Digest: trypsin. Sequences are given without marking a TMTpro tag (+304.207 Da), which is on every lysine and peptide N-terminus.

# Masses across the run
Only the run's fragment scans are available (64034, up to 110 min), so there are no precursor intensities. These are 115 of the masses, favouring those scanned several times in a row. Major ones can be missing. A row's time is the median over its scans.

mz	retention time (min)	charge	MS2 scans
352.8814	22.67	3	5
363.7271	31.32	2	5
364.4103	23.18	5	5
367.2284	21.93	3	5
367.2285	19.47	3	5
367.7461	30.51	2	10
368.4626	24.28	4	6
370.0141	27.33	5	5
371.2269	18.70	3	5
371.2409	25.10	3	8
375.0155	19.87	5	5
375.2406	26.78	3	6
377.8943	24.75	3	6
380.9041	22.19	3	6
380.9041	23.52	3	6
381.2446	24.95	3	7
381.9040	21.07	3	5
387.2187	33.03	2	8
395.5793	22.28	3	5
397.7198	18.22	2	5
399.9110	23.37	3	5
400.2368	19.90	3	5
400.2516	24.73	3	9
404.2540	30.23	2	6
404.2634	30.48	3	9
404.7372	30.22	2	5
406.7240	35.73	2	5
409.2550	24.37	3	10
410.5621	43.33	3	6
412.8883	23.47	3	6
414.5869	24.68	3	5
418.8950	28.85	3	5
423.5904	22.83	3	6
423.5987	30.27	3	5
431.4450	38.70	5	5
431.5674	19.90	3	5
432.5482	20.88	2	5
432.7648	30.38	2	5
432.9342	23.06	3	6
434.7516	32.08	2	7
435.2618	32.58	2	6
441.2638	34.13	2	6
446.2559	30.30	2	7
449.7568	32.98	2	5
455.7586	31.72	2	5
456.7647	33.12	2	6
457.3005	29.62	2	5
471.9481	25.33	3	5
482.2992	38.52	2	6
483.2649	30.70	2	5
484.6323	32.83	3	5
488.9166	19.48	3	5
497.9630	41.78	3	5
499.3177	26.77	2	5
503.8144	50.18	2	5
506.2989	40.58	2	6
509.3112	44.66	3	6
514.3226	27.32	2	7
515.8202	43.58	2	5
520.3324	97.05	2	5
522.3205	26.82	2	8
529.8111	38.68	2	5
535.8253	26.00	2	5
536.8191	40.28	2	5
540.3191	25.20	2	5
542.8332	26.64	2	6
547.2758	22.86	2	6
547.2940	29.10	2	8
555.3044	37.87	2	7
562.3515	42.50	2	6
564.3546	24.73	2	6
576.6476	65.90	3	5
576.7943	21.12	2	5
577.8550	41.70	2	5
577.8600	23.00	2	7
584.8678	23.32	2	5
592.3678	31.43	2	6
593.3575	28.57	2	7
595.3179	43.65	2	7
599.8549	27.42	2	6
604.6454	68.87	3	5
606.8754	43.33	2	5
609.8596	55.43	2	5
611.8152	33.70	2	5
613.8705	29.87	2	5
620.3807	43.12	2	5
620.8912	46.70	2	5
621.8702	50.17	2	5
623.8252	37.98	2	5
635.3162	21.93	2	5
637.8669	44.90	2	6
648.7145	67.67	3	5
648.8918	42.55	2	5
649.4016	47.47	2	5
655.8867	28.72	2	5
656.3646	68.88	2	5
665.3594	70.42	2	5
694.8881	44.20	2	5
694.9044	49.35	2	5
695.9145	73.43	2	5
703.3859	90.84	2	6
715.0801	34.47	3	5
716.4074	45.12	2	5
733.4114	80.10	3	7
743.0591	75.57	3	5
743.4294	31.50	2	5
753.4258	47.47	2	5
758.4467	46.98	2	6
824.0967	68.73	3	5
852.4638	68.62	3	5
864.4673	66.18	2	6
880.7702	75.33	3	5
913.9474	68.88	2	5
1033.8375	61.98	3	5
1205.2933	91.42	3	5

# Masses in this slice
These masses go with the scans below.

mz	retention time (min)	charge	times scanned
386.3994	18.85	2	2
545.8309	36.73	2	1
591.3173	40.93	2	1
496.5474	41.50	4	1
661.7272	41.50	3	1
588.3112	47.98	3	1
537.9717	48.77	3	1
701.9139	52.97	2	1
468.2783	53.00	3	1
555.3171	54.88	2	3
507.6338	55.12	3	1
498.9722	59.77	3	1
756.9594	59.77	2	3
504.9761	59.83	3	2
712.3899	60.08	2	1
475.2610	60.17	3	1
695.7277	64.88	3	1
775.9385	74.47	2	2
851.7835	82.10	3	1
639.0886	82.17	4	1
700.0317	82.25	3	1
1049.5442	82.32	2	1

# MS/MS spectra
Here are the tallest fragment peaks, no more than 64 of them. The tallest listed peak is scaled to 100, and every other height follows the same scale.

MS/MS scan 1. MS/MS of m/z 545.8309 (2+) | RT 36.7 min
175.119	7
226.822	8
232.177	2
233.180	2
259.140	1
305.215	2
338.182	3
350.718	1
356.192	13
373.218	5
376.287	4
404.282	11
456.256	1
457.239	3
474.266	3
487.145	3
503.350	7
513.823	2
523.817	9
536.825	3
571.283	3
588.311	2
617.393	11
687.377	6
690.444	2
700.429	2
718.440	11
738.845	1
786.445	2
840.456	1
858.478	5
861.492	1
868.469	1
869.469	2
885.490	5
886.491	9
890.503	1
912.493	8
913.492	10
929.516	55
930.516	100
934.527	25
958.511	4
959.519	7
Fragment annotation:
175.12: y1
373.22: y3
474.27: y4
588.31: y5
687.38: y6
404.28: b1
503.35: b2
617.39: b3
718.44: b4
259.14: y2-17
356.19: y3-17
456.26: y4-18
457.24: y4-17
571.28: y5-17
700.43: b4-18
376.29: a1
690.44: a4
536.83: parent-18^2
305.22: whole tag
Potential peptides:
1. VVNTPTR, firm

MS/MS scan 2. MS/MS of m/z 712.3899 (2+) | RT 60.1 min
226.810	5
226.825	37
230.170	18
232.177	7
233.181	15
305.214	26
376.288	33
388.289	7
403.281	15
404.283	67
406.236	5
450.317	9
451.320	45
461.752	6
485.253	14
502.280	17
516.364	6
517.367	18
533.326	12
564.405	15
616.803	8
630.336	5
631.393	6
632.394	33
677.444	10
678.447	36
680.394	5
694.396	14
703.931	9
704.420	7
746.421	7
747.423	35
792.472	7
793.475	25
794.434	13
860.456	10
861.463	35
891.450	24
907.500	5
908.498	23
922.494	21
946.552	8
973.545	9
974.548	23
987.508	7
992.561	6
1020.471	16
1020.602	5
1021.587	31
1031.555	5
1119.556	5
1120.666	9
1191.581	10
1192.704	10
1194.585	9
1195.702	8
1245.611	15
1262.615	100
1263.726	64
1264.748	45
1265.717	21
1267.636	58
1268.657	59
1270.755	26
Fragment annotation:
502.28: y4
630.34: y5
891.45: y7
404.28: b1
533.33: b2
680.39: b3
794.43: b4
922.49: b5
485.25: y4-17
376.29: a1
305.21: whole tag
Potential peptides:
1. VEFNQPMVR, firm
Further peaks fit a co-eluting peptide: VIDDNLK (2+, m/z 712.93): y1 451.32, b2 517.37, y2 564.41, b3 632.39, y3 678.45, b4 747.42, y4 793.48, b5 861.46, y5 908.50, b6 974.55, y6 1021.59

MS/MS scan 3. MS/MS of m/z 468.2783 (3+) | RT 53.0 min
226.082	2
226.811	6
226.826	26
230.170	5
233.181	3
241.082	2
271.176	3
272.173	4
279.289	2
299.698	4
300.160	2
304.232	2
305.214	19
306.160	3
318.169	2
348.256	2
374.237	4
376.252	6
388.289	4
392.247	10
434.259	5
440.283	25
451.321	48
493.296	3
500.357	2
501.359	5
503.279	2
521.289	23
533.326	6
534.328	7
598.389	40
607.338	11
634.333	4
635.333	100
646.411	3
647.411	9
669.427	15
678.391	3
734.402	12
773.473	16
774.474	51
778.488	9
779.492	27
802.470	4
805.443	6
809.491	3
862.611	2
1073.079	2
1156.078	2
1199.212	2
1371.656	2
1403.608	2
Fragment annotation:
451.32: y1
598.39: y2
299.70: y2^2
669.43: y3
392.25: b1
521.29: b2
635.33: b3
734.40: b4
805.44: b5
503.28: b2-18
493.30: a2
607.34: a3
305.21: whole tag
Potential peptides:
1. SENVAFK, firm

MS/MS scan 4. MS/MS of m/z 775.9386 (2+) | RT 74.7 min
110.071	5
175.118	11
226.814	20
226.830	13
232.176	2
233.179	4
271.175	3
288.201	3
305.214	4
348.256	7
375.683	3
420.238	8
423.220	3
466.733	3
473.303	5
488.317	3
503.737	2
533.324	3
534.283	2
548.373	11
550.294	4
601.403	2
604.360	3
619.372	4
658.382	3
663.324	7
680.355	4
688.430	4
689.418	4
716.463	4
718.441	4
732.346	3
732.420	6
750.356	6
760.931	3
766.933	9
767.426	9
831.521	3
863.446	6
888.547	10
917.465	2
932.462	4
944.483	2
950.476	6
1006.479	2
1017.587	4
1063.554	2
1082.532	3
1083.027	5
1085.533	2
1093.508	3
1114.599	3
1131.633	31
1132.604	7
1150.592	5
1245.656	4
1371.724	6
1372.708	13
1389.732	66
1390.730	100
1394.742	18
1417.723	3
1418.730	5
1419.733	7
Fragment annotation:
175.12: y1
288.20: y2
488.32: y4
601.40: y5
688.43: y6
888.55: y8
1017.59: y9
1131.63: y10
420.24: b1
534.28: b2
663.32: b3
750.36: b4
863.45: b5
950.48: b6
1063.55: b7
1150.59: b8
271.18: y2-17
1114.60: y10-17
732.35: b4-18
932.46: b6-18
1245.66: b9-18
766.93: parent-18^2
767.43: parent-17^2
305.21: whole tag
Potential peptides:
1. DNESLSLSILR, firm
Further peaks fit a co-eluting peptide: IDAQISNSVSPNDFQMVR (3+, m/z 775.73): b2 533.32, b3 604.36, y5 680.36, b4 732.42, y8 1006.48, y9 1093.51

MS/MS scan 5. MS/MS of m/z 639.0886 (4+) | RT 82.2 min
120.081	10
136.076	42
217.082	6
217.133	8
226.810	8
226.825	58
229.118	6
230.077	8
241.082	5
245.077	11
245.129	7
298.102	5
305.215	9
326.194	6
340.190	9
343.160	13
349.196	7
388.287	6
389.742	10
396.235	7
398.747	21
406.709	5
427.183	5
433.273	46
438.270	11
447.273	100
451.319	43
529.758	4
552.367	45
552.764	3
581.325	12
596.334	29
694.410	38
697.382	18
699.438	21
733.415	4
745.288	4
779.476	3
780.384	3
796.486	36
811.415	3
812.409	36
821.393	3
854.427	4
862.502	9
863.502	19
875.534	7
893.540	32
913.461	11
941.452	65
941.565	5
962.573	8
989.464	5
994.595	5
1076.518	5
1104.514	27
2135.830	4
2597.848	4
Fragment annotation:
451.32: y1
552.37: y2
699.44: y3
796.49: y4
398.75: y4^2
893.54: y5
447.27: y5^2
994.60: y6
433.27: b1
596.33: b2
697.38: b3
812.41: b4
941.45: b5
1104.51: b6
389.74: y4-18^2
875.53: y5-18
438.27: y5-18^2
913.46: a5
1076.52: a6
217.08: int TD
217.13: int PF-28
229.12: int LD
230.08: int DN
245.08: int DE
245.13: int PF
343.16: int LDN
120.08: Imm-F
136.08: Imm-Y
305.22: whole tag
Potential peptides:
1. QYTDEYLDNITPPFTK, firm

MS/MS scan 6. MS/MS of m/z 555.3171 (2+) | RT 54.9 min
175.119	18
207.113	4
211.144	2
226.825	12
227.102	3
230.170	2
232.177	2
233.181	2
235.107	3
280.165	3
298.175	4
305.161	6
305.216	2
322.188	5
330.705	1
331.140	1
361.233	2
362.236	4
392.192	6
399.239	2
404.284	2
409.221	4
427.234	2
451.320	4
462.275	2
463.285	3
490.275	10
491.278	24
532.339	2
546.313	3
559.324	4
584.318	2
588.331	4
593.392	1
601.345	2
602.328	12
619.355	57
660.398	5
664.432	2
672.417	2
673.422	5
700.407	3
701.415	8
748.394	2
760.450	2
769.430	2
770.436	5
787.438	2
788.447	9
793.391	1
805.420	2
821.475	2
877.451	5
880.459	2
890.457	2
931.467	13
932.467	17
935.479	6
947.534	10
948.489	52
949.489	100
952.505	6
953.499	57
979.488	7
Fragment annotation:
175.12: y1
322.19: y2
409.22: y3
619.36: y5
748.39: y6
362.24: b1
491.28: b2
588.33: b3
701.42: b4
788.45: b5
305.16: y2-17
392.19: y3-17
601.35: y5-18
602.33: y5-17
770.44: b5-18
463.29: a2
673.42: a4
760.45: a5
546.31: parent-18^2
280.17: int PLS-18
298.18: int PLS
305.22: whole tag
Potential peptides:
1. GEPLSFR, firm

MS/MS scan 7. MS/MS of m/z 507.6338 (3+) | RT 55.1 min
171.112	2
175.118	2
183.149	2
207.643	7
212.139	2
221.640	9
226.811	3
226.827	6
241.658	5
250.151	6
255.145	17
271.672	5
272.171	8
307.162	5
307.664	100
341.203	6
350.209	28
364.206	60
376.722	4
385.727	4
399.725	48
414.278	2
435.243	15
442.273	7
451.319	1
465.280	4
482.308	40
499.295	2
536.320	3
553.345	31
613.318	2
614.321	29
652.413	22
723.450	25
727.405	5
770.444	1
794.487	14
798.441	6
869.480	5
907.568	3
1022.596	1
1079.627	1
Fragment annotation:
175.12: y1
272.17: y2
482.31: y4
241.66: y4^2
553.35: y5
652.41: y6
723.45: y7
794.49: y8
907.57: y9
1022.60: y10
1079.63: y11
442.27: b1
221.64: b1^2
499.30: b2
250.15: b2^2
614.32: b3
307.66: b3^2
727.41: b4
364.21: b4^2
798.44: b5
399.73: b5^2
869.48: b6
435.24: b6^2
255.15: y2-17
465.28: y4-17
536.32: y5-17
414.28: a1
770.44: a5
171.11: int AV
Potential peptides:
1. HGDLAAVAPLPR, firm

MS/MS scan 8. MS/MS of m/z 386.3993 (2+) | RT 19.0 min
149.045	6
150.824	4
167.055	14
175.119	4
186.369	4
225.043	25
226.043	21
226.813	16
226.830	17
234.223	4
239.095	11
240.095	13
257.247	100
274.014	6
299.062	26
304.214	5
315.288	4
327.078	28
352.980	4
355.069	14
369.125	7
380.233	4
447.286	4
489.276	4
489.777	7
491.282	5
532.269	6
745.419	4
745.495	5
Fragment annotation: none
Potential peptides: unassigned

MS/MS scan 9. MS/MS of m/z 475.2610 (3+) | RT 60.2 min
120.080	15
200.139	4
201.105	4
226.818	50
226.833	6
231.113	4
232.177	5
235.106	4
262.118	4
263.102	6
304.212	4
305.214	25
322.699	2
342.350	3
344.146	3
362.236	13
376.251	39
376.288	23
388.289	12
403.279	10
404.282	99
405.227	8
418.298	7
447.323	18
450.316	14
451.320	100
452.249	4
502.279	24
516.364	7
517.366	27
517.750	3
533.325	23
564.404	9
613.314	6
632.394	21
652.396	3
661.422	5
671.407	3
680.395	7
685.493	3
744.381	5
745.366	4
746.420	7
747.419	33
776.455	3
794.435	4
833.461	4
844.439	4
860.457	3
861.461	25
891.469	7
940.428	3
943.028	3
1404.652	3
The same neutral mass as scan 2, in a different charge state and at about the same time. Shared peaks include that scan's b1, b2, b3, b4 and y4.
Fragment annotation:
405.23: y3
502.28: y4
744.38: y6
404.28: b1
533.33: b2
680.40: b3
794.44: b4
613.31: y5-17
376.29: a1
652.40: a3
120.08: Imm-F
305.21: whole tag
Potential peptides:
1. VEFNQPMVR, firm

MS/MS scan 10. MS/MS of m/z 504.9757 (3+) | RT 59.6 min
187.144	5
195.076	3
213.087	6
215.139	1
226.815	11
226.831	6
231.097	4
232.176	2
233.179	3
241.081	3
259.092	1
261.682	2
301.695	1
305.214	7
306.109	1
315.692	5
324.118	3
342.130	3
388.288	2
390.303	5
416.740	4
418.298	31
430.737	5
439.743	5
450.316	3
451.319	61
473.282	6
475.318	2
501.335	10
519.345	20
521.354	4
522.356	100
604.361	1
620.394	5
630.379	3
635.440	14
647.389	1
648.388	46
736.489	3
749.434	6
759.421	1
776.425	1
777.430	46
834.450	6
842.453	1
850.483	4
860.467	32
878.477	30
Fragment annotation:
451.32: y1
522.36: y2
261.68: y2^2
635.44: y3
736.49: y4
418.30: b1
519.35: b2
648.39: b3
777.43: b4
878.48: b5
501.34: b2-18
630.38: b3-18
759.42: b4-18
860.47: b5-18
390.30: a1
620.39: a3
749.43: a4
850.48: a5
187.14: int TL-28
213.09: int TE-18
215.14: int TL
231.10: int TE
241.08: int EE-18
259.09: int EE
305.21: whole tag
Potential peptides:
1. ITEETLAK, firm

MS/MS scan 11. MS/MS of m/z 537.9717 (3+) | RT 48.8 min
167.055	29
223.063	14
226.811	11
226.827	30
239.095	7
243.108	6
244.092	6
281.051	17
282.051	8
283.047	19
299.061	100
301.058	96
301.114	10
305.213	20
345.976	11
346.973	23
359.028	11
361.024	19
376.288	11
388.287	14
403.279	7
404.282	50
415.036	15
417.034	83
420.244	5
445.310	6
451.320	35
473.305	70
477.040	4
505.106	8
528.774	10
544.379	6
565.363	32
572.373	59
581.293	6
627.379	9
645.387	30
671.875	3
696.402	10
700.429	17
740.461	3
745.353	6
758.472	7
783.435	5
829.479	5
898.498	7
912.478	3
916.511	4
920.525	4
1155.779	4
Fragment annotation:
451.32: y1
565.36: y2
696.40: y3
783.44: y4
912.48: y5
473.31: b2
572.37: b3
700.43: b4
829.48: b5
916.51: b6
898.50: b6-18
445.31: a2
544.38: a3
305.21: whole tag
Potential peptides:
1. PAVQESMNK, firm

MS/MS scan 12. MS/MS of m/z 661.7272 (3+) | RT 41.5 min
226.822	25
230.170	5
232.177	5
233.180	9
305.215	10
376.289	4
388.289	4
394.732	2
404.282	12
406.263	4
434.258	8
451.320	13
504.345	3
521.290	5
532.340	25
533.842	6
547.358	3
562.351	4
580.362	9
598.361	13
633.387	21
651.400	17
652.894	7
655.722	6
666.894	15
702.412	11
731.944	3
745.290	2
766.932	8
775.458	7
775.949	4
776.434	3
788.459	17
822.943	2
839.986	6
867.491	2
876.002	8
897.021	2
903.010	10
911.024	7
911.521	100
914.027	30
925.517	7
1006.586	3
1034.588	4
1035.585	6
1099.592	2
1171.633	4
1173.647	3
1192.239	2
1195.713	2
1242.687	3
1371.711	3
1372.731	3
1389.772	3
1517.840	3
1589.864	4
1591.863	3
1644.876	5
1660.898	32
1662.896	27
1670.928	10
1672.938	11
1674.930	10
Fragment annotation:
451.32: y1
580.36: y2
651.40: y3
788.46: y4
394.73: y4^2
731.94: y7^2
775.46: y8^2
434.26: b1
521.29: b2
533.84: b4^2
1195.71: b5
598.36: b5^2
666.89: b6^2
702.41: b7^2
766.93: b8^2
562.35: y2-18
633.39: y3-18
406.26: a1
655.72: parent-18^3
305.22: whole tag
Potential peptides:
1. ESLKEHAEK, firm

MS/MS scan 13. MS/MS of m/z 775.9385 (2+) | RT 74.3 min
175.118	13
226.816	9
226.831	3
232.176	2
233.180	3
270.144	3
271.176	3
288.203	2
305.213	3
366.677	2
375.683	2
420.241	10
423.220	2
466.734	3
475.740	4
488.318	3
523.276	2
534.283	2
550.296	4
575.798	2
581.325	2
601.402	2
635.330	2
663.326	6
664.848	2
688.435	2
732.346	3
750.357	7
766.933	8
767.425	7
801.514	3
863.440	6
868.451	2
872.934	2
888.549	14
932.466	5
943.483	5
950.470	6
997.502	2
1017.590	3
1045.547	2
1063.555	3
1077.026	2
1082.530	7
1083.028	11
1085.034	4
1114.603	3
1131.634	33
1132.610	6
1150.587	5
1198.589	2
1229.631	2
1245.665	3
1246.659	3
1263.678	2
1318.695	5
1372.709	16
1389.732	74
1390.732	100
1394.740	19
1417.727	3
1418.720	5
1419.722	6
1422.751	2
Same precursor as scan 4 and at about the same time. Recurring here: that scan's y1, y2, y4, y5, y6, y8, y9 and y10.
Fragment annotation:
175.12: y1
288.20: y2
488.32: y4
601.40: y5
688.44: y6
801.51: y7
888.55: y8
1017.59: y9
1131.63: y10
420.24: b1
534.28: b2
663.33: b3
750.36: b4
863.44: b5
950.47: b6
1063.56: b7
1150.59: b8
1263.68: b9
271.18: y2-17
1114.60: y10-17
732.35: b4-18
932.47: b6-18
1045.55: b7-18
1245.67: b9-18
635.33: a3
766.93: parent-18^2
767.43: parent-17^2
305.21: whole tag
1246.66: b9-18 M+1
Potential peptides:
1. DNESLSLSILR, firm

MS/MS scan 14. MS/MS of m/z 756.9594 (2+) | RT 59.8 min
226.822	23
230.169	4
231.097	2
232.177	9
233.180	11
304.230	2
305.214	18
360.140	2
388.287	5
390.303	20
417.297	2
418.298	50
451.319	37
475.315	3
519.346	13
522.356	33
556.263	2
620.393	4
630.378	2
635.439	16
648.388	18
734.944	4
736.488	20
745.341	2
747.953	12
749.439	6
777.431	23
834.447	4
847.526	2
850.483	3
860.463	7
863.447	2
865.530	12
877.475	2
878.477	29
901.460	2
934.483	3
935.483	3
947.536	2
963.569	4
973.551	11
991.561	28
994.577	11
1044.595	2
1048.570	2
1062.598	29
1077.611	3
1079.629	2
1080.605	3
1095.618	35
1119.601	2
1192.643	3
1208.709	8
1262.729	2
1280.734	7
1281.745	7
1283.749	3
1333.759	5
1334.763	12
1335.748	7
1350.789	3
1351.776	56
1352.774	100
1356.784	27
The same neutral mass as scan 10, in a different charge state and at about the same time. The peaks in common include scan 10's b2, b3, b4, b5, y1, y2, y3 and y4.
Fragment annotation:
451.32: y1
522.36: y2
635.44: y3
736.49: y4
865.53: y5
994.58: y6
1095.62: y7
418.30: b1
519.35: b2
648.39: b3
777.43: b4
878.48: b5
991.56: b6
1062.60: b7
847.53: y5-18
1077.61: y7-18
630.38: b3-18
860.46: b5-18
973.55: b6-18
1044.60: b7-18
390.30: a1
620.39: a3
749.44: a4
850.48: a5
963.57: a6
747.95: parent-18^2
231.10: int TE
360.14: int TEE
305.21: whole tag
Potential peptides:
1. ITEETLAK, firm

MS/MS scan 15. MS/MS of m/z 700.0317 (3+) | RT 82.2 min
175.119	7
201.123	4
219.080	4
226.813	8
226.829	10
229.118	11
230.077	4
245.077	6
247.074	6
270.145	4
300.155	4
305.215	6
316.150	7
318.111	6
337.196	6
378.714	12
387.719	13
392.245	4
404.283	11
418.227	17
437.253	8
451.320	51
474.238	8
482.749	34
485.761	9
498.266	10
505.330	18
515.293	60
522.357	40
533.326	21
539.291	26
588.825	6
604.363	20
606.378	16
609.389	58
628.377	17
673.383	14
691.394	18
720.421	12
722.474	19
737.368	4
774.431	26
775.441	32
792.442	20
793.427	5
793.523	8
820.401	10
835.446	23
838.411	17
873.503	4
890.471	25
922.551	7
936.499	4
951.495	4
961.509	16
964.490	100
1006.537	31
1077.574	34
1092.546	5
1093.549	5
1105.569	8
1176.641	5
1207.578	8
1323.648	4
Fragment annotation:
175.12: y1
515.29: y5
628.38: y6
775.44: y7
890.47: y8
961.51: y9
1092.55: y10
1207.58: y11
404.28: b1
533.33: b2
604.36: b3
691.39: b4
792.44: b5
1006.54: b7
1323.65: b10
498.27: y5-17
673.38: b4-18
774.43: b5-18
873.50: b6-18
505.33: a2
270.15: int PAT
316.15: int TVD
318.11: int DMA
305.22: whole tag
1093.55: y10 M+1
Potential peptides:
1. VEASTVDMADFIPATAR, firm

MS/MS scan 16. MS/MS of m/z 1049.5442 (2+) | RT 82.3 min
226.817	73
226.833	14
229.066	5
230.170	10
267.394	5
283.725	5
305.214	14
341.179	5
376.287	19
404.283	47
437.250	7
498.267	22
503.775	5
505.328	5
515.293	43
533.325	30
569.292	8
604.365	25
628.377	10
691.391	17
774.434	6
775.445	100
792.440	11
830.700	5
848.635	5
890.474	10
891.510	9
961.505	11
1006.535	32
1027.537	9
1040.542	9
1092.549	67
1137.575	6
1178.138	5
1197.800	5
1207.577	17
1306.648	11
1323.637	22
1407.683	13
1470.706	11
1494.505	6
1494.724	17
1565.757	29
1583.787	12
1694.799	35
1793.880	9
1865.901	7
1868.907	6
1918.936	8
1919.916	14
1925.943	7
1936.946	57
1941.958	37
Same neutral mass as scan 15, in a different charge state and at about the same time. Shared peaks include scan 15's b10, y5, y6, y7, y8, y9, y10 and y11.
Fragment annotation:
515.29: y5
628.38: y6
775.45: y7
890.47: y8
961.51: y9
1092.55: y10
1207.58: y11
1306.65: y12
1407.68: y13
1494.72: y14
1565.76: y15
1694.80: y16
404.28: b1
533.33: b2
604.37: b3
691.39: b4
792.44: b5
891.51: b6
1006.54: b7
1137.58: b8
1323.64: b10
1470.71: b11
1583.79: b12
498.27: y5-17
774.43: b5-18
376.29: a1
505.33: a2
1040.54: parent-18^2
341.18: int PATA
305.21: whole tag
Potential peptides:
1. VEASTVDMADFIPATAR, firm

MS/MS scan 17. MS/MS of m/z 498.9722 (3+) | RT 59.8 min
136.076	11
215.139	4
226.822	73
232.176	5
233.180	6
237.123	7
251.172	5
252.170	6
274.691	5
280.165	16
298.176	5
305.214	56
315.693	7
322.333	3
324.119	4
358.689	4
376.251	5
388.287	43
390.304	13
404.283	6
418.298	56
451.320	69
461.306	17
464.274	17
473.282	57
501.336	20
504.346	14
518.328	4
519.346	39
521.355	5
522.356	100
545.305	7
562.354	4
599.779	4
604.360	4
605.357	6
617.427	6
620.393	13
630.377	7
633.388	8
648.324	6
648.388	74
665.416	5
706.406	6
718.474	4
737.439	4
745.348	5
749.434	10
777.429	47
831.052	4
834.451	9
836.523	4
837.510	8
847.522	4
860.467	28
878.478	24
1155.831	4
Fragment annotation: none
Potential peptides: not identified

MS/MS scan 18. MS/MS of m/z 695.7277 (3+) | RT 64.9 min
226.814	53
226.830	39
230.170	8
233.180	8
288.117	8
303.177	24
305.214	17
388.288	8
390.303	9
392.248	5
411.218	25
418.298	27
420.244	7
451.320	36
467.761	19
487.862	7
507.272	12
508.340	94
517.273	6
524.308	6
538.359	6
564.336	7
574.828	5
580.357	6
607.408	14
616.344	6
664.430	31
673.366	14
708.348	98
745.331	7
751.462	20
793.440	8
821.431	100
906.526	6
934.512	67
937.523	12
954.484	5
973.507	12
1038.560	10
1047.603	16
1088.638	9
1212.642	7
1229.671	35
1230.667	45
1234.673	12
Fragment annotation:
451.32: y1
508.34: y2
607.41: y3
664.43: y4
751.46: y5
937.52: y7
392.25: b1
507.27: b2
708.35: b4
821.43: b5
934.51: b6
1047.60: b7
793.44: a5
906.53: a6
288.12: int TGE
305.21: whole tag
Potential peptides:
1. SDSNILITGESGVGK, firm

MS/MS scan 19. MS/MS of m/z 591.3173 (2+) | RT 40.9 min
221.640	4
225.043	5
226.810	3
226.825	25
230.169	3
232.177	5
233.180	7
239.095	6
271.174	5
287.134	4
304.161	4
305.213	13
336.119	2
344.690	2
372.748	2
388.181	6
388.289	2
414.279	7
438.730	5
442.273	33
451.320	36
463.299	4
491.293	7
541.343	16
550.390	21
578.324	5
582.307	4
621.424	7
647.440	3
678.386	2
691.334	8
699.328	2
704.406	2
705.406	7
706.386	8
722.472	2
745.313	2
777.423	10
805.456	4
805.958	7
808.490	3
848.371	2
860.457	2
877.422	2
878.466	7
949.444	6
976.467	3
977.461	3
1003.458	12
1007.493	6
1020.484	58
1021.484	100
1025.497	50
Fragment annotation:
304.16: y2
691.33: y6
491.29: b1
578.32: b2
706.39: b3
777.42: b4
878.47: b5
287.13: y2-17
388.18: y3-17
860.46: b5-18
463.30: a1
678.39: a3
582.31: parent-18^2
305.21: whole tag
Potential peptides:
1. WSQATER, good

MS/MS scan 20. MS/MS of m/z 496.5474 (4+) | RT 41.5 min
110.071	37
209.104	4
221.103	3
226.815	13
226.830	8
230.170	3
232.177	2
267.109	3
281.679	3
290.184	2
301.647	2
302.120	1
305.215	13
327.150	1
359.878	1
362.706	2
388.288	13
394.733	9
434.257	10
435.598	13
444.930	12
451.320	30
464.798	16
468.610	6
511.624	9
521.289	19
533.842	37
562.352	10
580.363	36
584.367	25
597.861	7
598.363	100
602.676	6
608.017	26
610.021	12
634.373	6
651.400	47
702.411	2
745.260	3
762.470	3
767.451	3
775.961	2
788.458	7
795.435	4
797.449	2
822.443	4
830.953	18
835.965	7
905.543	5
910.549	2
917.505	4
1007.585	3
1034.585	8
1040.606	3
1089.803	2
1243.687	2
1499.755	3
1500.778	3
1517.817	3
Same neutral mass as scan 12, at another charge and at about the same time. The peaks in common include scan 12's b4^2, b5^2, b7^2, y1, y2, y3, y4 and y4^2.
Fragment annotation:
451.32: y1
580.36: y2
651.40: y3
788.46: y4
394.73: y4^2
917.51: y5
434.26: b1
521.29: b2
634.37: b3
533.84: b4^2
598.36: b5^2
444.93: b6^3
702.41: b7^2
468.61: b7^3
511.62: b8^3
562.35: y2-18
281.68: y2-18^2
209.10: int HA
267.11: int EH
762.47: int SLKE
110.07: Imm-H
305.22: whole tag
Potential peptides:
1. ESLKEHAEK, firm

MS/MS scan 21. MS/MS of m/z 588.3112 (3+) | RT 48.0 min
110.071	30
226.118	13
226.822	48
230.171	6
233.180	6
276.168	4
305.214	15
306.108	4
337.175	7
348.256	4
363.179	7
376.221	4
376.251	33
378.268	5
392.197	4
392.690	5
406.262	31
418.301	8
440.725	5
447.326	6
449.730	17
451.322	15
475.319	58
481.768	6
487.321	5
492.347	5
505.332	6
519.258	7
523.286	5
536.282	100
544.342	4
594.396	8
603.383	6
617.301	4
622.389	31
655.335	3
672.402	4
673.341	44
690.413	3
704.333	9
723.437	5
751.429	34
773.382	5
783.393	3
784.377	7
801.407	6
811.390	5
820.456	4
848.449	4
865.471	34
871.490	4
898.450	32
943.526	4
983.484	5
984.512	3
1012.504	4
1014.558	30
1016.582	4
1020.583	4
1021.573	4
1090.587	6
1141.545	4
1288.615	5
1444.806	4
Fragment annotation:
276.17: y2
536.28: y4
673.34: y5
337.18: y5^2
801.41: y6
898.45: y7
449.73: y7^2
1012.50: y8
1141.55: y9
1288.62: y10
376.25: b1
475.32: b2
622.39: b3
751.43: b4
865.47: b5
1090.59: b7
519.26: y4-17
655.34: y5-18
783.39: y6-18
784.38: y6-17
392.20: y6-18^2
392.69: y6-17^2
440.73: y7-18^2
848.45: b5-17
348.26: a1
447.33: a2
594.40: a3
723.44: a4
226.12: int PQ
363.18: int PQH
110.07: Imm-H
305.21: whole tag
Potential peptides:
1. AVFENPQHPYTR, firm

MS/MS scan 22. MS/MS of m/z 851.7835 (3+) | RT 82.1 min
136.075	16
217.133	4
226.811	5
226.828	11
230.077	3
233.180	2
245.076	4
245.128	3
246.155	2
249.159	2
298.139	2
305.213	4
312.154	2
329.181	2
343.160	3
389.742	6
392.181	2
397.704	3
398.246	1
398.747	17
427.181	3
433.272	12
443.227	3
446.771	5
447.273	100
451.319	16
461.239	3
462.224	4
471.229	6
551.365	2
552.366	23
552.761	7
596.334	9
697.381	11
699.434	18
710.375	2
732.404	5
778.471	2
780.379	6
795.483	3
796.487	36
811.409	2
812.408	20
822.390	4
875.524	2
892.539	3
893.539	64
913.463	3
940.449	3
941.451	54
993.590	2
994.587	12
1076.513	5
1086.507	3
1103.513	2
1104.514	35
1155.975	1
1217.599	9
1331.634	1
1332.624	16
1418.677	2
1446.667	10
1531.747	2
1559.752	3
Same neutral mass as scan 5, in a different charge state and at about the same time. Recurring here: scan 5's y1, y2, y3, y4, y4^2, y5, y5^2 and y6.
Fragment annotation:
451.32: y1
552.37: y2
699.43: y3
796.49: y4
398.75: y4^2
893.54: y5
447.27: y5^2
994.59: y6
433.27: b1
596.33: b2
697.38: b3
812.41: b4
941.45: b5
1104.51: b6
1217.60: b7
1332.62: b8
1446.67: b9
1559.75: b10
778.47: y4-18
389.74: y4-18^2
875.52: y5-18
1086.51: b6-18
913.46: a5
1076.51: a6
1418.68: a9
1531.75: a10
217.13: int PF-28
230.08: int DN
245.08: int DE
245.13: int PF
329.18: int NIT
343.16: int LDN
392.18: int YLD
443.23: int TPPF
136.08: Imm-Y
305.21: whole tag
Potential peptides:
1. QYTDEYLDNITPPFTK, firm

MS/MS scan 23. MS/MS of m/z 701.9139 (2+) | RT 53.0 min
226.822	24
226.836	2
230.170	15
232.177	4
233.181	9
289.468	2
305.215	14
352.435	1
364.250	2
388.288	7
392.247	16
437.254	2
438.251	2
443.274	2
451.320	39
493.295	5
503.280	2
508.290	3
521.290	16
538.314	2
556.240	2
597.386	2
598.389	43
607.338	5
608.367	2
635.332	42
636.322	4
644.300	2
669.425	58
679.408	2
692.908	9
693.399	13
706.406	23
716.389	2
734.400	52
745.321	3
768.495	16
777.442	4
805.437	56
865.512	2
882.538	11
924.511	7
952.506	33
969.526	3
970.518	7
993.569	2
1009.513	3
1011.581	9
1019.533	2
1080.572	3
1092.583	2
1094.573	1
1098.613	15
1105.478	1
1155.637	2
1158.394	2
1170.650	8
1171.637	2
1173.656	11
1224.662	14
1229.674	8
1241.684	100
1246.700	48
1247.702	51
Same neutral mass as scan 3, in a different charge state and at about the same time. The peaks in common include that scan's b1, b2, b3, b4, b5, y1, y2 and y3.
Fragment annotation:
451.32: y1
598.39: y2
669.43: y3
768.50: y4
882.54: y5
1011.58: y6
392.25: b1
521.29: b2
635.33: b3
734.40: b4
805.44: b5
952.51: b6
865.51: y5-17
993.57: y6-18
503.28: b2-18
716.39: b4-18
364.25: a1
493.30: a2
607.34: a3
706.41: a4
777.44: a5
924.51: a6
692.91: parent-18^2
693.40: parent-17^2
305.22: whole tag
Potential peptides:
1. SENVAFK, firm

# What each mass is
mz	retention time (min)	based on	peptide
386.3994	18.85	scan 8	not assigned
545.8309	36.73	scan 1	VVNTPTR
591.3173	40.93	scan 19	WSQATER
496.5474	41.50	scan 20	ESLKEHAEK
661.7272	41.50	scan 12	ESLKEHAEK
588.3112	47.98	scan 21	AVFENPQHPYTR
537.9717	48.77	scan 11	PAVQESMNK
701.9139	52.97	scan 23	SENVAFK
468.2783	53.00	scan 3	SENVAFK
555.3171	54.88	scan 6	GEPLSFR
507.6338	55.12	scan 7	HGDLAAVAPLPR
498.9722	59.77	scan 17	not assigned
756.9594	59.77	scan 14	ITEETLAK
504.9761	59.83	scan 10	ITEETLAK
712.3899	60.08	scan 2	VEFNQPMVR
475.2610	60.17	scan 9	VEFNQPMVR
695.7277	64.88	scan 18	SDSNILITGESGVGK
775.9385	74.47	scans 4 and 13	DNESLSLSILR
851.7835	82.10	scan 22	QYTDEYLDNITPPFTK
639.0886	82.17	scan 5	QYTDEYLDNITPPFTK
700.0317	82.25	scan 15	VEASTVDMADFIPATAR
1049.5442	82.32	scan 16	VEASTVDMADFIPATAR